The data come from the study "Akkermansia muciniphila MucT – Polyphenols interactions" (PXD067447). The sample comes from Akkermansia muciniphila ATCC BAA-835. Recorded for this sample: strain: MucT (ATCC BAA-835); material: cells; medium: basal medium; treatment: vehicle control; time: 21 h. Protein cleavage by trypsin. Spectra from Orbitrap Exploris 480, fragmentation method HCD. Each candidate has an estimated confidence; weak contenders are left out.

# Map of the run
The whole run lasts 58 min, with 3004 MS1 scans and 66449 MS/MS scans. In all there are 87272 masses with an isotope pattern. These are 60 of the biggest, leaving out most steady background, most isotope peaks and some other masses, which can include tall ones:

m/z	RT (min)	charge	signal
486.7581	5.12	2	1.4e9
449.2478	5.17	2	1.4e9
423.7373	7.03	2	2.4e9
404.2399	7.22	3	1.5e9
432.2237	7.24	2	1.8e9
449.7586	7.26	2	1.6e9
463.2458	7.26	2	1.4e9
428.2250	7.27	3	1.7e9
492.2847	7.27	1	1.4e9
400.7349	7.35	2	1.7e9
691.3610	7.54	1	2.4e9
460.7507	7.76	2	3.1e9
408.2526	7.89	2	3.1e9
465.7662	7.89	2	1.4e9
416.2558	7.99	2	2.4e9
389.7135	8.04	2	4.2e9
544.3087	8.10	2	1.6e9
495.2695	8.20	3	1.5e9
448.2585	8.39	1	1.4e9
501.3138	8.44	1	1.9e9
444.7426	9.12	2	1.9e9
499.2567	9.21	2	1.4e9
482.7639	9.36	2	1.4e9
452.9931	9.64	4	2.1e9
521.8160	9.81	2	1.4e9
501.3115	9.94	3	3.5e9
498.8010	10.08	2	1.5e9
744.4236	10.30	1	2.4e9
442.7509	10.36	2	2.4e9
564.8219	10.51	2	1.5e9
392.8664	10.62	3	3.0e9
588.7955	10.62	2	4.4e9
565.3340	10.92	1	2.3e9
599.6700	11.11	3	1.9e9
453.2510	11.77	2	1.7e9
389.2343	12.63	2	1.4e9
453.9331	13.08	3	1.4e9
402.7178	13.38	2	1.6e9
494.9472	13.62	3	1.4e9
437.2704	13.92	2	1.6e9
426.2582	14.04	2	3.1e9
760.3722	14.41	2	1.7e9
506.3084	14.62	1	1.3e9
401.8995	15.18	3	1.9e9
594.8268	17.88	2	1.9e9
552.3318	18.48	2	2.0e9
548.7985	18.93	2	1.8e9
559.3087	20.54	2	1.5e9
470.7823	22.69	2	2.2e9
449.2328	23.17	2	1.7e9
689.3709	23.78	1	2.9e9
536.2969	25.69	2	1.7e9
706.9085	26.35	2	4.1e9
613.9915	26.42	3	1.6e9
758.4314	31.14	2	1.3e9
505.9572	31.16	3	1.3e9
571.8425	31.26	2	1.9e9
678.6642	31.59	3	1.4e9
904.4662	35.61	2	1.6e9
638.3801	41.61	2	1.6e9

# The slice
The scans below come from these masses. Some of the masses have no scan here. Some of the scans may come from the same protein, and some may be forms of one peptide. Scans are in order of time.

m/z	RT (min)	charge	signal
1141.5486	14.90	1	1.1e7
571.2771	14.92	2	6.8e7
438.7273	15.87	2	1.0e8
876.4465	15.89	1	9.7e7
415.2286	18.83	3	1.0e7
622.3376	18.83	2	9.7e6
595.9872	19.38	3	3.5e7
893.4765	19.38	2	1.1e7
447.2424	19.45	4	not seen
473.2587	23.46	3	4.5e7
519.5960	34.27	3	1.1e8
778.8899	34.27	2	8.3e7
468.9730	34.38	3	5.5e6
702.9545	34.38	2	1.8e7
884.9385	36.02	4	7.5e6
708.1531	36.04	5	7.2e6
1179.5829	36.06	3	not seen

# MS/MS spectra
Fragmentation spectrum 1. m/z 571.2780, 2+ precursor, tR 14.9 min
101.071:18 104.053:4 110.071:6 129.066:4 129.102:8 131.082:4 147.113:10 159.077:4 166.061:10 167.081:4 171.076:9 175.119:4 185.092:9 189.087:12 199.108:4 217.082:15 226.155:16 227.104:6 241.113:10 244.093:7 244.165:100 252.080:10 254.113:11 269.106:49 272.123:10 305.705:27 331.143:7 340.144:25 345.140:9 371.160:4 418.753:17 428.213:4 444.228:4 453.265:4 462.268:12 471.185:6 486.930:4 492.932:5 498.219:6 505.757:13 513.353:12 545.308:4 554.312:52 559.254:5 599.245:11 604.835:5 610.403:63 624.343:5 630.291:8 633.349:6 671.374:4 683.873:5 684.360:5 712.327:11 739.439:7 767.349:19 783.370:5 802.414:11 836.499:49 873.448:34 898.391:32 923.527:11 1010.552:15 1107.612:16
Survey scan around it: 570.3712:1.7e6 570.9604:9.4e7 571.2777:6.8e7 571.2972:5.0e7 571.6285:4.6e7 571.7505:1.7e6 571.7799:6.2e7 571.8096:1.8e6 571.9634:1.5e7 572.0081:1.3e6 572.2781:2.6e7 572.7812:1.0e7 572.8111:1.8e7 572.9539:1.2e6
Fragment assignments: 101.071 is imm. Q, 104.053 is imm. M, 110.071 is imm. H, 129.102 is y1-H2O, 147.113 is y1, 226.155 is y2-H2O, 241.113 is a2, 244.165 is y2, 269.106 is b2, 331.143 is internal AMQ, 340.144 is b3, 428.213 is internal QLAD, 444.228 is internal AMQL, 471.185 is b4, 505.757 is y9^2, 599.245 is b5, 671.374 is y6, 712.327 is b6, 783.370 is b7, 802.414 is y7, 873.448 is y8, 898.391 is b8
Proposed peptide: MHAMQLADPK (confidence 0.99)
From: Non-specific serine/threonine protein kinase (Amuc_1769, B2UMN1)
Another precursor seems to contribute: TDQTGTPSSPEPPKLR (3+), giving 175.119 is y1, 217.082 is b2, 345.140 is b3, 513.353 is y4, 610.403 is y5, 836.499 is y7, 923.527 is y8, 1107.612 is y10

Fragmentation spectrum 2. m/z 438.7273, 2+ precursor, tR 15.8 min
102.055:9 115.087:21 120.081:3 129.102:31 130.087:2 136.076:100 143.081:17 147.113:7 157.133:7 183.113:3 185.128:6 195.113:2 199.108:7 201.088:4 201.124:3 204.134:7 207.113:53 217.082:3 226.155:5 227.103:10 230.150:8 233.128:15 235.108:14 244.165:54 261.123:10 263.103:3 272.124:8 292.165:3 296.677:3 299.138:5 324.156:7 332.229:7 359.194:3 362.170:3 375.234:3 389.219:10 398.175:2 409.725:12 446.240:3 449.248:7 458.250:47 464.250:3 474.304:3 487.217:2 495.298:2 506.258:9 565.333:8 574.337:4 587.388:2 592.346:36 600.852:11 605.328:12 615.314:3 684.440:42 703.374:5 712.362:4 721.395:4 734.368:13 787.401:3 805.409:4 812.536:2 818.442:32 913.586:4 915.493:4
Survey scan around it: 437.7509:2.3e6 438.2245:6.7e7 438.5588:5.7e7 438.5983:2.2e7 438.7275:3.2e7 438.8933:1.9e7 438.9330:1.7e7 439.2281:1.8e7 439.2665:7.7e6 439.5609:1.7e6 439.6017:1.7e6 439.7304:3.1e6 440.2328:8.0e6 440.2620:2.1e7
Fragment assignments: 102.055 is imm. E, 115.087 is a2, 120.081 is imm. F, 129.102 is y1-H2O, 130.087 is y1-NH3, 143.081 is b2, 147.113 is y1, 226.155 is y2-H2O, 244.165 is y2, 272.124 is b3, 359.194 is y3, 362.170 is internal VFD, 506.258 is y4, 605.328 is y5, 734.368 is y6, 787.401 is y7-H2O, 805.409 is y7
Proposed peptide: AAEVFDPK (confidence 0.99)
From: Non-specific serine/threonine protein kinase (Amuc_1769, B2UMN1)
Another precursor seems to contribute: IASETKPLVISR (3+), giving 185.128 is b2, 375.234 is y3, 474.304 is y4, 587.388 is y5, 684.440 is y6, 812.536 is y7, 913.586 is y8

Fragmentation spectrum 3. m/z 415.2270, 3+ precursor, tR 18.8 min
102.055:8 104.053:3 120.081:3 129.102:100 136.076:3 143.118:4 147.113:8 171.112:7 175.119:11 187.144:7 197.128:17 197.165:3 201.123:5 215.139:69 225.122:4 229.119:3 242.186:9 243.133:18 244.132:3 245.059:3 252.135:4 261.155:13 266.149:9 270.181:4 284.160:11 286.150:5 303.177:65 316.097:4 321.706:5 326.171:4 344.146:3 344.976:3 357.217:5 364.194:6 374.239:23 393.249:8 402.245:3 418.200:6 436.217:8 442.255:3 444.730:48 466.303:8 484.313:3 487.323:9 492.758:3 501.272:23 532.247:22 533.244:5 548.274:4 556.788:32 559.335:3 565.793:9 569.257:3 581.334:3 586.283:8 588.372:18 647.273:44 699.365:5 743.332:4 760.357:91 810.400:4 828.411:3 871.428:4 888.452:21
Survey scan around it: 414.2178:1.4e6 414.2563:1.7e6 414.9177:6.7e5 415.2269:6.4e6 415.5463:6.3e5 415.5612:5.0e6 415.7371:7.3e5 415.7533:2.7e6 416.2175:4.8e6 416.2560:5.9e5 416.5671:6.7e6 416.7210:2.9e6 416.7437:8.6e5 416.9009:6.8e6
Fragment assignments: 102.055 is imm. E, 175.119 is y1, 201.123 is internal LD-CO, 215.139 is a2, 225.122 is b2-H2O, 229.119 is internal LD, 242.186 is internal IK, 243.133 is b2, 286.150 is y2-NH3, 303.177 is y2, 418.200 is y3, 436.217 is y7-NH3^2, 444.730 is y7^2, 466.303 is b4-H2O, 484.313 is b4, 492.758 is y8-NH3^2, 501.272 is y8^2, 532.247 is y4, 556.788 is y9-H2O^2, 565.793 is y9^2, 647.273 is y5, 743.332 is y6-NH3, 760.357 is y6, 871.428 is y7-NH3, 888.452 is y7
Proposed peptide: LEIKLDNDQR (confidence 0.99)
From: Non-specific serine/threonine protein kinase (Amuc_1769, B2UMN1)

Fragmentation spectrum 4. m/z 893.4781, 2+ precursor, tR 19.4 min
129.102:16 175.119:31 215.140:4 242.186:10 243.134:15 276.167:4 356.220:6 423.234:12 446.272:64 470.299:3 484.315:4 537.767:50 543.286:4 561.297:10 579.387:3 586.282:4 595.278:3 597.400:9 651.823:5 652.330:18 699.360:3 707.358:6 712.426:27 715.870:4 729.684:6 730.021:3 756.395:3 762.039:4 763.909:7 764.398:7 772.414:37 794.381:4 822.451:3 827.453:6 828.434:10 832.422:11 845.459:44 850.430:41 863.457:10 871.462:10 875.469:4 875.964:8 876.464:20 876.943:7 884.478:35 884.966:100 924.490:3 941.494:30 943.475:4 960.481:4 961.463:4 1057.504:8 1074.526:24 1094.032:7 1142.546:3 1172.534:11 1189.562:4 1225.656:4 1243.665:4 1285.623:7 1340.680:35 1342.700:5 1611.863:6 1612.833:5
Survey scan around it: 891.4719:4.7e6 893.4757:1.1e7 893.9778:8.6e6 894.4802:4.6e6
Compared with scan 3, this peptide measures about 542.28 Da heavier. Shared peaks include scan 3's b2, b4 and y1. Shifted by that mass, divided by the ion's charge: scan 3's y2 to 845.459 (y7 here), y3 to 960.481 (y8 here), y4 to 1074.526 (y9 here), y5 to 1189.562 (y10 here), y7^2 to 715.870 (y12^2 here).
Fragment assignments: 175.119 is y1, 215.140 is a2, 242.186 is internal IK, 243.134 is b2, 276.167 is y2, 356.220 is b3, 423.234 is y7^2, 446.272 is y4, 470.299 is internal IKLD, 484.315 is b4, 537.767 is y9^2, 543.286 is y5-H2O, 561.297 is y5, 579.387 is b5-H2O, 586.282 is y10-H2O^2, 595.278 is y10^2, 597.400 is b5, 651.823 is y11^2, 707.358 is y12-NH3^2, 712.426 is b6, 715.870 is y12^2, 763.909 is y13-NH3^2, 772.414 is y13^2, 827.453 is y7-H2O, 828.434 is y7-NH3, 845.459 is y7, 884.478 is p-H2O^2, 884.966 is p-NH3^2, 941.494 is b8, 960.481 is y8, 1057.504 is y9-NH3, 1074.526 is y9, 1172.534 is y10-NH3, 1189.562 is y10, 1225.656 is b10, 1285.623 is y11-NH3, 1340.680 is b11
Proposed peptide: LEIKLDNDQRDAVTR (confidence 0.99)
From: Non-specific serine/threonine protein kinase (Amuc_1769, B2UMN1)

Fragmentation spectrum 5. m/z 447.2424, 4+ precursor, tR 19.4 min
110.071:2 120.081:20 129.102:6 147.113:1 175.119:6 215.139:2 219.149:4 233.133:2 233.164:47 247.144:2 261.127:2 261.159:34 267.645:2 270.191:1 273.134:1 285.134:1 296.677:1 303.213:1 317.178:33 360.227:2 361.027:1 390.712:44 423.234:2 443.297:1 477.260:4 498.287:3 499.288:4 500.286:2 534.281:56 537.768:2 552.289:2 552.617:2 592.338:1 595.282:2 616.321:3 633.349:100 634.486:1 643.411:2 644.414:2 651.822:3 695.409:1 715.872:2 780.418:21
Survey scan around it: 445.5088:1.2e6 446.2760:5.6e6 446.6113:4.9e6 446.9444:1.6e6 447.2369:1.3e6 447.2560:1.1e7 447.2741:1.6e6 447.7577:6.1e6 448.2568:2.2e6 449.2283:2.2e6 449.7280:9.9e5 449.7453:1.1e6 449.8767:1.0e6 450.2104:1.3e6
The same neutral mass as scan 4, in a different charge state and at about the same time. The peaks in common include scan 4's y1, y7^2, y9^2, y10^2, y11^2 and y12^2.
Fragment assignments: 175.119 is y1, 215.139 is a2, 423.234 is y7^2, 537.768 is y9^2, 595.282 is y10^2, 651.822 is y11^2, 715.872 is y12^2
Proposed peptide: LEIKLDNDQRDAVTR (confidence 0.90)
From: Non-specific serine/threonine protein kinase (Amuc_1769, B2UMN1)

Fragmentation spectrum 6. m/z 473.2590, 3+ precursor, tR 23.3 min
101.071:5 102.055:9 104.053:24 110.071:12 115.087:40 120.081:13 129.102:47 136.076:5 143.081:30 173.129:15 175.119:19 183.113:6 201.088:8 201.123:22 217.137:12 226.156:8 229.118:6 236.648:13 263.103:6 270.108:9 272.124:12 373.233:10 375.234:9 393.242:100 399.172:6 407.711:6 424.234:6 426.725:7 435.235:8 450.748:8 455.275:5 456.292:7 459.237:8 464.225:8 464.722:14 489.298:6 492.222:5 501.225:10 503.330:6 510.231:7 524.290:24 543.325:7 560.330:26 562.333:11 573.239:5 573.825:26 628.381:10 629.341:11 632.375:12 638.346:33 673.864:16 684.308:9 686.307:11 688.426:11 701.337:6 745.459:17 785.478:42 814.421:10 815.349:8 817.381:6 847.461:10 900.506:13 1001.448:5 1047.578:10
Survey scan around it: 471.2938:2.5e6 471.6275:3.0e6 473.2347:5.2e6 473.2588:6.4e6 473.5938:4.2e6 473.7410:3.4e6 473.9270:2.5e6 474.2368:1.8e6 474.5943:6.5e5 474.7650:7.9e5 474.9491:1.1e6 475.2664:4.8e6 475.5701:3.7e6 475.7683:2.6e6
Relative to scan 2, the neutral mass is about 541.32 Da heavier. Shared peaks include that scan's b2 and b3. Shifted by that mass: scan 2's y1 to 688.426 (y5 here), y2 to 785.478 (y6 here), y3 to 900.506 (y7 here), y4 to 1047.578 (y8 here).
Fragment assignments: 102.055 is imm. E, 115.087 is a2, 120.081 is imm. F, 143.081 is b2, 175.119 is y1, 201.088 is internal AE, 201.123 is internal EV-CO, 226.156 is internal PK, 229.118 is internal EV, 263.103 is internal FD, 272.124 is b3, 393.242 is y6^2, 489.298 is y3, 524.290 is y8^2, 560.330 is y4, 573.825 is y9^2, 629.341 is y10-H2O^2, 638.346 is y10^2, 673.864 is y11^2, 688.426 is y5, 785.478 is y6, 900.506 is y7, 1047.578 is y8
Proposed peptide: AAEVFDPKAWKR (confidence 0.99)
From: Non-specific serine/threonine protein kinase (Amuc_1769, B2UMN1)

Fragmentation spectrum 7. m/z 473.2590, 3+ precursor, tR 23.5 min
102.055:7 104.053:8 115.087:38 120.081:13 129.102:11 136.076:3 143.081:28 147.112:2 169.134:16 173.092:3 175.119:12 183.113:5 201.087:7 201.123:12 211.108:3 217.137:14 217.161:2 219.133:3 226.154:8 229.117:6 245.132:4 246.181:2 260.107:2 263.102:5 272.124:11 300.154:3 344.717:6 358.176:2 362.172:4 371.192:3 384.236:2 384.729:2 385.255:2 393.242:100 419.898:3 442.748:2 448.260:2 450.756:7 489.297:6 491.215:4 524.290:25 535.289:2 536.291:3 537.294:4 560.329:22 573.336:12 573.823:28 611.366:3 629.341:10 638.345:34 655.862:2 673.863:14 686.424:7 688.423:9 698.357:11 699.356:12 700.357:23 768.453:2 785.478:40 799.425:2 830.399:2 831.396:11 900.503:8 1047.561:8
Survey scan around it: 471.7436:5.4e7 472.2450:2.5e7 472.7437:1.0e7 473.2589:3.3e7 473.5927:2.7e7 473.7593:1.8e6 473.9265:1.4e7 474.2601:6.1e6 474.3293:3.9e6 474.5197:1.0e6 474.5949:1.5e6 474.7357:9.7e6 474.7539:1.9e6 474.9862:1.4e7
Same precursor as scan 6 and at about the same time. Recurring here: that scan's y5, y6, y6^2, y7, y8^2, y9^2, y10^2 and y11^2.
Fragment assignments: 102.055 is imm. E, 115.087 is a2, 120.081 is imm. F, 143.081 is b2, 173.092 is internal AE-CO, 175.119 is y1, 201.087 is internal AE, 201.123 is internal EV-CO, 211.108 is internal EV-H2O, 226.154 is internal PK, 229.117 is internal EV, 263.102 is internal FD, 272.124 is b3, 300.154 is internal AEV, 344.717 is y5^2, 362.172 is internal VFD, 371.192 is b4, 384.729 is y6-NH3^2, 393.242 is y6^2, 450.756 is y7^2, 489.297 is y3, 491.215 is internal EVFD, 524.290 is y8^2, 560.329 is y4, 573.823 is y9^2, 611.366 is internal PKAWK, 629.341 is y10-H2O^2, 638.345 is y10^2, 673.863 is y11^2, 688.423 is y5, 768.453 is y6-NH3, 785.478 is y6, 900.503 is y7
Proposed peptide: AAEVFDPKAWKR (confidence 0.99)
From: Non-specific serine/threonine protein kinase (Amuc_1769, B2UMN1)

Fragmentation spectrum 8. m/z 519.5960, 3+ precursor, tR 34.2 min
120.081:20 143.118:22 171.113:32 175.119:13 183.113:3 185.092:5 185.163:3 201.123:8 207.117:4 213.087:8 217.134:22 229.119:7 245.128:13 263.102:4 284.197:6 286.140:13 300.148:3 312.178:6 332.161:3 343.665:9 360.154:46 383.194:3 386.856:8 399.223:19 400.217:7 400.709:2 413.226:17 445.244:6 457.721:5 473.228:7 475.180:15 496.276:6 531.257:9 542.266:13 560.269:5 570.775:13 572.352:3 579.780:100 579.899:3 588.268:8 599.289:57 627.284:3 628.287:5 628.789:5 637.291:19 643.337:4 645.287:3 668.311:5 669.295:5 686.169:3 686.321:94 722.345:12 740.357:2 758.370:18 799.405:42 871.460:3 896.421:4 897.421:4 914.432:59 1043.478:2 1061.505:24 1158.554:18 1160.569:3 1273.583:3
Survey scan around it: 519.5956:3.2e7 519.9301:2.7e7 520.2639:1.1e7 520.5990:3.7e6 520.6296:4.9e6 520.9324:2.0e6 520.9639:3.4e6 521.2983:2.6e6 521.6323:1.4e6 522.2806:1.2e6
Fragment assignments: 120.081 is imm. F, 143.118 is a2, 171.113 is b2, 175.119 is y1, 183.113 is internal LS-H2O, 185.092 is internal DP-CO, 201.123 is internal LS, 207.117 is y3^2, 213.087 is internal DP, 217.134 is internal PF-CO, 229.119 is internal LD, 245.128 is internal PF, 263.102 is internal FD, 284.197 is b3, 286.140 is internal GLD, 300.148 is y5^2, 312.178 is y2, 343.665 is y6^2, 360.154 is internal DPF, 383.194 is internal GLDP, 399.223 is b4, 413.226 is y3, 457.721 is y8^2, 475.180 is internal DPFD, 496.276 is b5, 531.257 is y9^2, 542.266 is y4, 560.269 is internal PFDLS, 570.775 is y10-H2O^2, 579.780 is y10^2, 599.289 is y5, 628.287 is y11-H2O^2, 628.789 is y11-H2O^2 13C, 637.291 is y11^2, 643.337 is b6, 668.311 is y6-H2O, 669.295 is y6-NH3, 686.321 is y6, 722.345 is y13^2, 740.357 is b7-H2O, 758.370 is b7, 799.405 is y7, 871.460 is b8, 896.421 is y8-H2O, 897.421 is y8-H2O 13C, 914.432 is y8, 1061.505 is y9, 1158.554 is y10, 1273.583 is y11
Proposed peptide: LGLDPFDLSGETHR (confidence 0.99)
From: Non-specific serine/threonine protein kinase (Amuc_1769, B2UMN1)

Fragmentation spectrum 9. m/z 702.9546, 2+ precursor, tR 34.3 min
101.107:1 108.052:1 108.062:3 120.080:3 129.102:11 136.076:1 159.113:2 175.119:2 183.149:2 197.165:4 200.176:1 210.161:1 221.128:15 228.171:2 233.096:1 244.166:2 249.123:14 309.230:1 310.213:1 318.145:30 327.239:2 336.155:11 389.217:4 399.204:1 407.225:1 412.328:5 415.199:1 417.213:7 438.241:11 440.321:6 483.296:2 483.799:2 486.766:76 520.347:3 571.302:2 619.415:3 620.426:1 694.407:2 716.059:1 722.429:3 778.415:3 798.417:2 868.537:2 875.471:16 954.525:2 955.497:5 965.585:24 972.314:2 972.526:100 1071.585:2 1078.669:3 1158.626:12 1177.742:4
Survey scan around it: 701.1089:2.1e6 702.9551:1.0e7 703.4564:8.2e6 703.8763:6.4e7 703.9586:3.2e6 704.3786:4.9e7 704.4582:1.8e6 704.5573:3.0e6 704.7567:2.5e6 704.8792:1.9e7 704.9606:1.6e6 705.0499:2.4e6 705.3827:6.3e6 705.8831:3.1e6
Fragment assignments: 101.107 is a1, 129.102 is y1-H2O, 200.176 is a2, 210.161 is b2-H2O, 228.171 is b2, 244.166 is y2, 309.230 is b3-H2O, 310.213 is b3-NH3, 327.239 is b3, 412.328 is a4, 440.321 is b4, 483.296 is y9^2, 483.799 is y9^2 13C, 520.347 is b5-NH3, 868.537 is y8, 965.585 is y9, 1078.669 is y10, 1177.742 is y11
Proposed peptide: KVVIPPVLIVCPK (confidence 0.90)
From: Non-specific serine/threonine protein kinase (Amuc_1769, B2UMN1)
Another precursor seems to contribute: TFSVPPGFQSALR (2+), giving 175.119 is y1, 249.123 is b2, 336.155 is b3, 875.471 is y8, 972.526 is y9, 1158.626 is y11

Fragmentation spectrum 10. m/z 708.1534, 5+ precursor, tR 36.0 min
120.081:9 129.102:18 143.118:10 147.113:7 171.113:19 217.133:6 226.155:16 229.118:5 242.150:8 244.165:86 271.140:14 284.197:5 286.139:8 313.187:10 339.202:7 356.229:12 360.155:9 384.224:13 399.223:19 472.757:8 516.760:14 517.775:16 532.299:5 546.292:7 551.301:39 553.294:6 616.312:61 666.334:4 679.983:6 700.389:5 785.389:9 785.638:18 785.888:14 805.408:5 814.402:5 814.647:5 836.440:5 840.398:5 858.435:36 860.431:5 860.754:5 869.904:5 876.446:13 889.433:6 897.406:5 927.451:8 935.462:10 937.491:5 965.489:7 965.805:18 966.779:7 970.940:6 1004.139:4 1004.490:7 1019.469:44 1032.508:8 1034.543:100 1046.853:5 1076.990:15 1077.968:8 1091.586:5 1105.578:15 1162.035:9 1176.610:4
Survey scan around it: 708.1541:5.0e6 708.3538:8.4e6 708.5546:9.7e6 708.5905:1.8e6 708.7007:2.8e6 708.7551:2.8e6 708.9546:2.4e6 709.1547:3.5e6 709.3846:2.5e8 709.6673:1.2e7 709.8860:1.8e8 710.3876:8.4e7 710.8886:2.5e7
Against scan 8, the neutral mass is about 1979.96 Da heavier. Shared peaks include that scan's b2, b3 and b4.
Fragment assignments: 120.081 is imm. F, 129.102 is y1-H2O, 143.118 is a2, 147.113 is y1, 171.113 is b2, 226.155 is y2-H2O, 244.165 is y2, 284.197 is b3, 286.139 is internal GLD, 313.187 is internal QLA, 360.155 is internal DPF, 399.223 is b4, 551.301 is y10^2, 805.408 is y7, 858.435 is y8-H2O, 876.446 is y8, 889.433 is y24^3
Proposed peptide: LGLDPFDLSGETHRMHAMQLADPKAAEVFDPK (confidence 0.90)
From: Non-specific serine/threonine protein kinase (Amuc_1769, B2UMN1)

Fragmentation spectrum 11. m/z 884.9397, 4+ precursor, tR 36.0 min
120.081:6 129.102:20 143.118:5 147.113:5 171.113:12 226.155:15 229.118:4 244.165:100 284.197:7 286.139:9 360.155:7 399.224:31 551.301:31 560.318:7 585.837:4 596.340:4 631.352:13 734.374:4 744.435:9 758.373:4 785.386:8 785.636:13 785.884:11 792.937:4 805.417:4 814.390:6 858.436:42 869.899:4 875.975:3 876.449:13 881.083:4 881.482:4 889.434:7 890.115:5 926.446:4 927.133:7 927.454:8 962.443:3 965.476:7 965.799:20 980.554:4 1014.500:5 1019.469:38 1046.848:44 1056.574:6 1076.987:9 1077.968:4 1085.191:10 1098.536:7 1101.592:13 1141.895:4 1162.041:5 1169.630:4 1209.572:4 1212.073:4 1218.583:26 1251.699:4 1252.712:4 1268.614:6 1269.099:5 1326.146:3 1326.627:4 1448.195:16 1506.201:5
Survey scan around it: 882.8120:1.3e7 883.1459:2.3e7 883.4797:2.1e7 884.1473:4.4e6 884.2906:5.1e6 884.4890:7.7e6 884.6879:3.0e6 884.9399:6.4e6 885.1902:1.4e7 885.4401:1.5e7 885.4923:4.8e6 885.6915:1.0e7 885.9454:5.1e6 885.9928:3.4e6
The same neutral mass as scan 10, in a different charge state and at about the same time. Shared peaks include scan 10's b3, b4, y1, y2, y7, y8, y10^2 and y24^3.
Fragment assignments: 120.081 is imm. F, 129.102 is y1-H2O, 143.118 is a2, 147.113 is y1, 171.113 is b2, 226.155 is y2-H2O, 229.118 is internal LD, 244.165 is y2, 284.197 is b3, 286.139 is internal GLD, 360.155 is internal DPF, 399.224 is b4, 551.301 is y10^2, 596.340 is internal PKAAEV, 734.374 is y6, 758.373 is b7, 805.417 is y7, 858.436 is y8-H2O, 876.449 is y8, 889.434 is y24^3, 927.133 is y25^3, 965.476 is y26^3, 1014.500 is y27^3, 1046.848 is y28^3, 1085.191 is y29^3, 1098.536 is b30^3, 1101.592 is y10, 1141.895 is y31^3, 1209.572 is b22-H2O^2, 1218.583 is b22^2
Proposed peptide: LGLDPFDLSGETHRMHAMQLADPKAAEVFDPK (confidence 0.90)
From: Non-specific serine/threonine protein kinase (Amuc_1769, B2UMN1)

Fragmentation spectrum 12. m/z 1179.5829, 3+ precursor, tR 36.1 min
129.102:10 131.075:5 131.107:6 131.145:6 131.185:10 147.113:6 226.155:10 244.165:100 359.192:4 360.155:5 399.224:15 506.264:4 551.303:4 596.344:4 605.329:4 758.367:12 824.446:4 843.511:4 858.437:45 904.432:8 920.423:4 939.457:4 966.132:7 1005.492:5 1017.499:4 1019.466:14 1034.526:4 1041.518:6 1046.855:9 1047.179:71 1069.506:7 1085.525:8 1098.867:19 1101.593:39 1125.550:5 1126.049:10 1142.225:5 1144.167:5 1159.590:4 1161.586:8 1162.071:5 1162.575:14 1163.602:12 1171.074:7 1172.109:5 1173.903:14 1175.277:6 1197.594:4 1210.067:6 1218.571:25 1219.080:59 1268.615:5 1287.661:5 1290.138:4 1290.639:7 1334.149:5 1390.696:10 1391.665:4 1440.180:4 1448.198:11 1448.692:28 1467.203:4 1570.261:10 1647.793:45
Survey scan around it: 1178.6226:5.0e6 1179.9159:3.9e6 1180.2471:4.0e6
Same neutral mass as scan 11, in a different charge state and at about the same time. Recurring here: scan 11's b4, b7, b22^2, y1, y2, y10 and y10^2.
Fragment assignments: 129.102 is y1-H2O, 147.113 is y1, 226.155 is y2-H2O, 244.165 is y2, 359.192 is y3, 360.155 is internal DPF, 399.224 is b4, 506.264 is y4, 551.303 is y10^2, 596.344 is internal PKAAEV, 605.329 is y5, 758.367 is b7, 858.437 is y8-H2O, 939.457 is b17^2, 1101.593 is y10, 1125.550 is b20^2, 1126.049 is b20^2 13C, 1173.903 is p-NH3^3, 1210.067 is b22-NH3^2, 1218.571 is b22^2, 1219.080 is b22^2 13C, 1287.661 is y12, 1290.138 is y23^2, 1290.639 is y23^2 13C
Proposed peptide: LGLDPFDLSGETHRMHAMQLADPKAAEVFDPK (confidence 0.90)
From: Non-specific serine/threonine protein kinase (Amuc_1769, B2UMN1)

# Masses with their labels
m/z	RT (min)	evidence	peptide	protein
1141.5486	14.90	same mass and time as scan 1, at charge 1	MHAMQLADPK	Non-specific serine/threonine protein kinase (B2UMN1)
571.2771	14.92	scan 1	MHAMQLADPK	Non-specific serine/threonine protein kinase (B2UMN1)
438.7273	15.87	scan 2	AAEVFDPK	Non-specific serine/threonine protein kinase (B2UMN1)
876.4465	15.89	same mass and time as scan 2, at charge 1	AAEVFDPK	Non-specific serine/threonine protein kinase (B2UMN1)
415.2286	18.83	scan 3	LEIKLDNDQR	Non-specific serine/threonine protein kinase (B2UMN1)
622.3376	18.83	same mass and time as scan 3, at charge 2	LEIKLDNDQR	Non-specific serine/threonine protein kinase (B2UMN1)
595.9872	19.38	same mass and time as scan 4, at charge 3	LEIKLDNDQRDAVTR	Non-specific serine/threonine protein kinase (B2UMN1)
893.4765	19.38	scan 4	LEIKLDNDQRDAVTR	Non-specific serine/threonine protein kinase (B2UMN1)
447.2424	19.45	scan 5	LEIKLDNDQRDAVTR	Non-specific serine/threonine protein kinase (B2UMN1)
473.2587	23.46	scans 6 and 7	AAEVFDPKAWKR	Non-specific serine/threonine protein kinase (B2UMN1)
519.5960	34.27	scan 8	LGLDPFDLSGETHR	Non-specific serine/threonine protein kinase (B2UMN1)
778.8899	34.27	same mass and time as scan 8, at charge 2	LGLDPFDLSGETHR	Non-specific serine/threonine protein kinase (B2UMN1)
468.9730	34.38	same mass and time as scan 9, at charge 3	KVVIPPVLIVCPK	Non-specific serine/threonine protein kinase (B2UMN1)
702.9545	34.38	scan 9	KVVIPPVLIVCPK	Non-specific serine/threonine protein kinase (B2UMN1)
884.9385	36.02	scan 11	LGLDPFDLSGETHRMHAMQLADPKAAEVFDPK	Non-specific serine/threonine protein kinase (B2UMN1)
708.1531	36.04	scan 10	LGLDPFDLSGETHRMHAMQLADPKAAEVFDPK	Non-specific serine/threonine protein kinase (B2UMN1)
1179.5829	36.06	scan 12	LGLDPFDLSGETHRMHAMQLADPKAAEVFDPK	Non-specific serine/threonine protein kinase (B2UMN1)

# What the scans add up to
- Scans 1, 2, 3, 4, 5, 6, 7, 8, 9, 10, 11 and 12: 8 peptides of Non-specific serine/threonine protein kinase (Amuc_1769, B2UMN1). These scans cover residues 626-676 and 755-767 of its 1171 residues.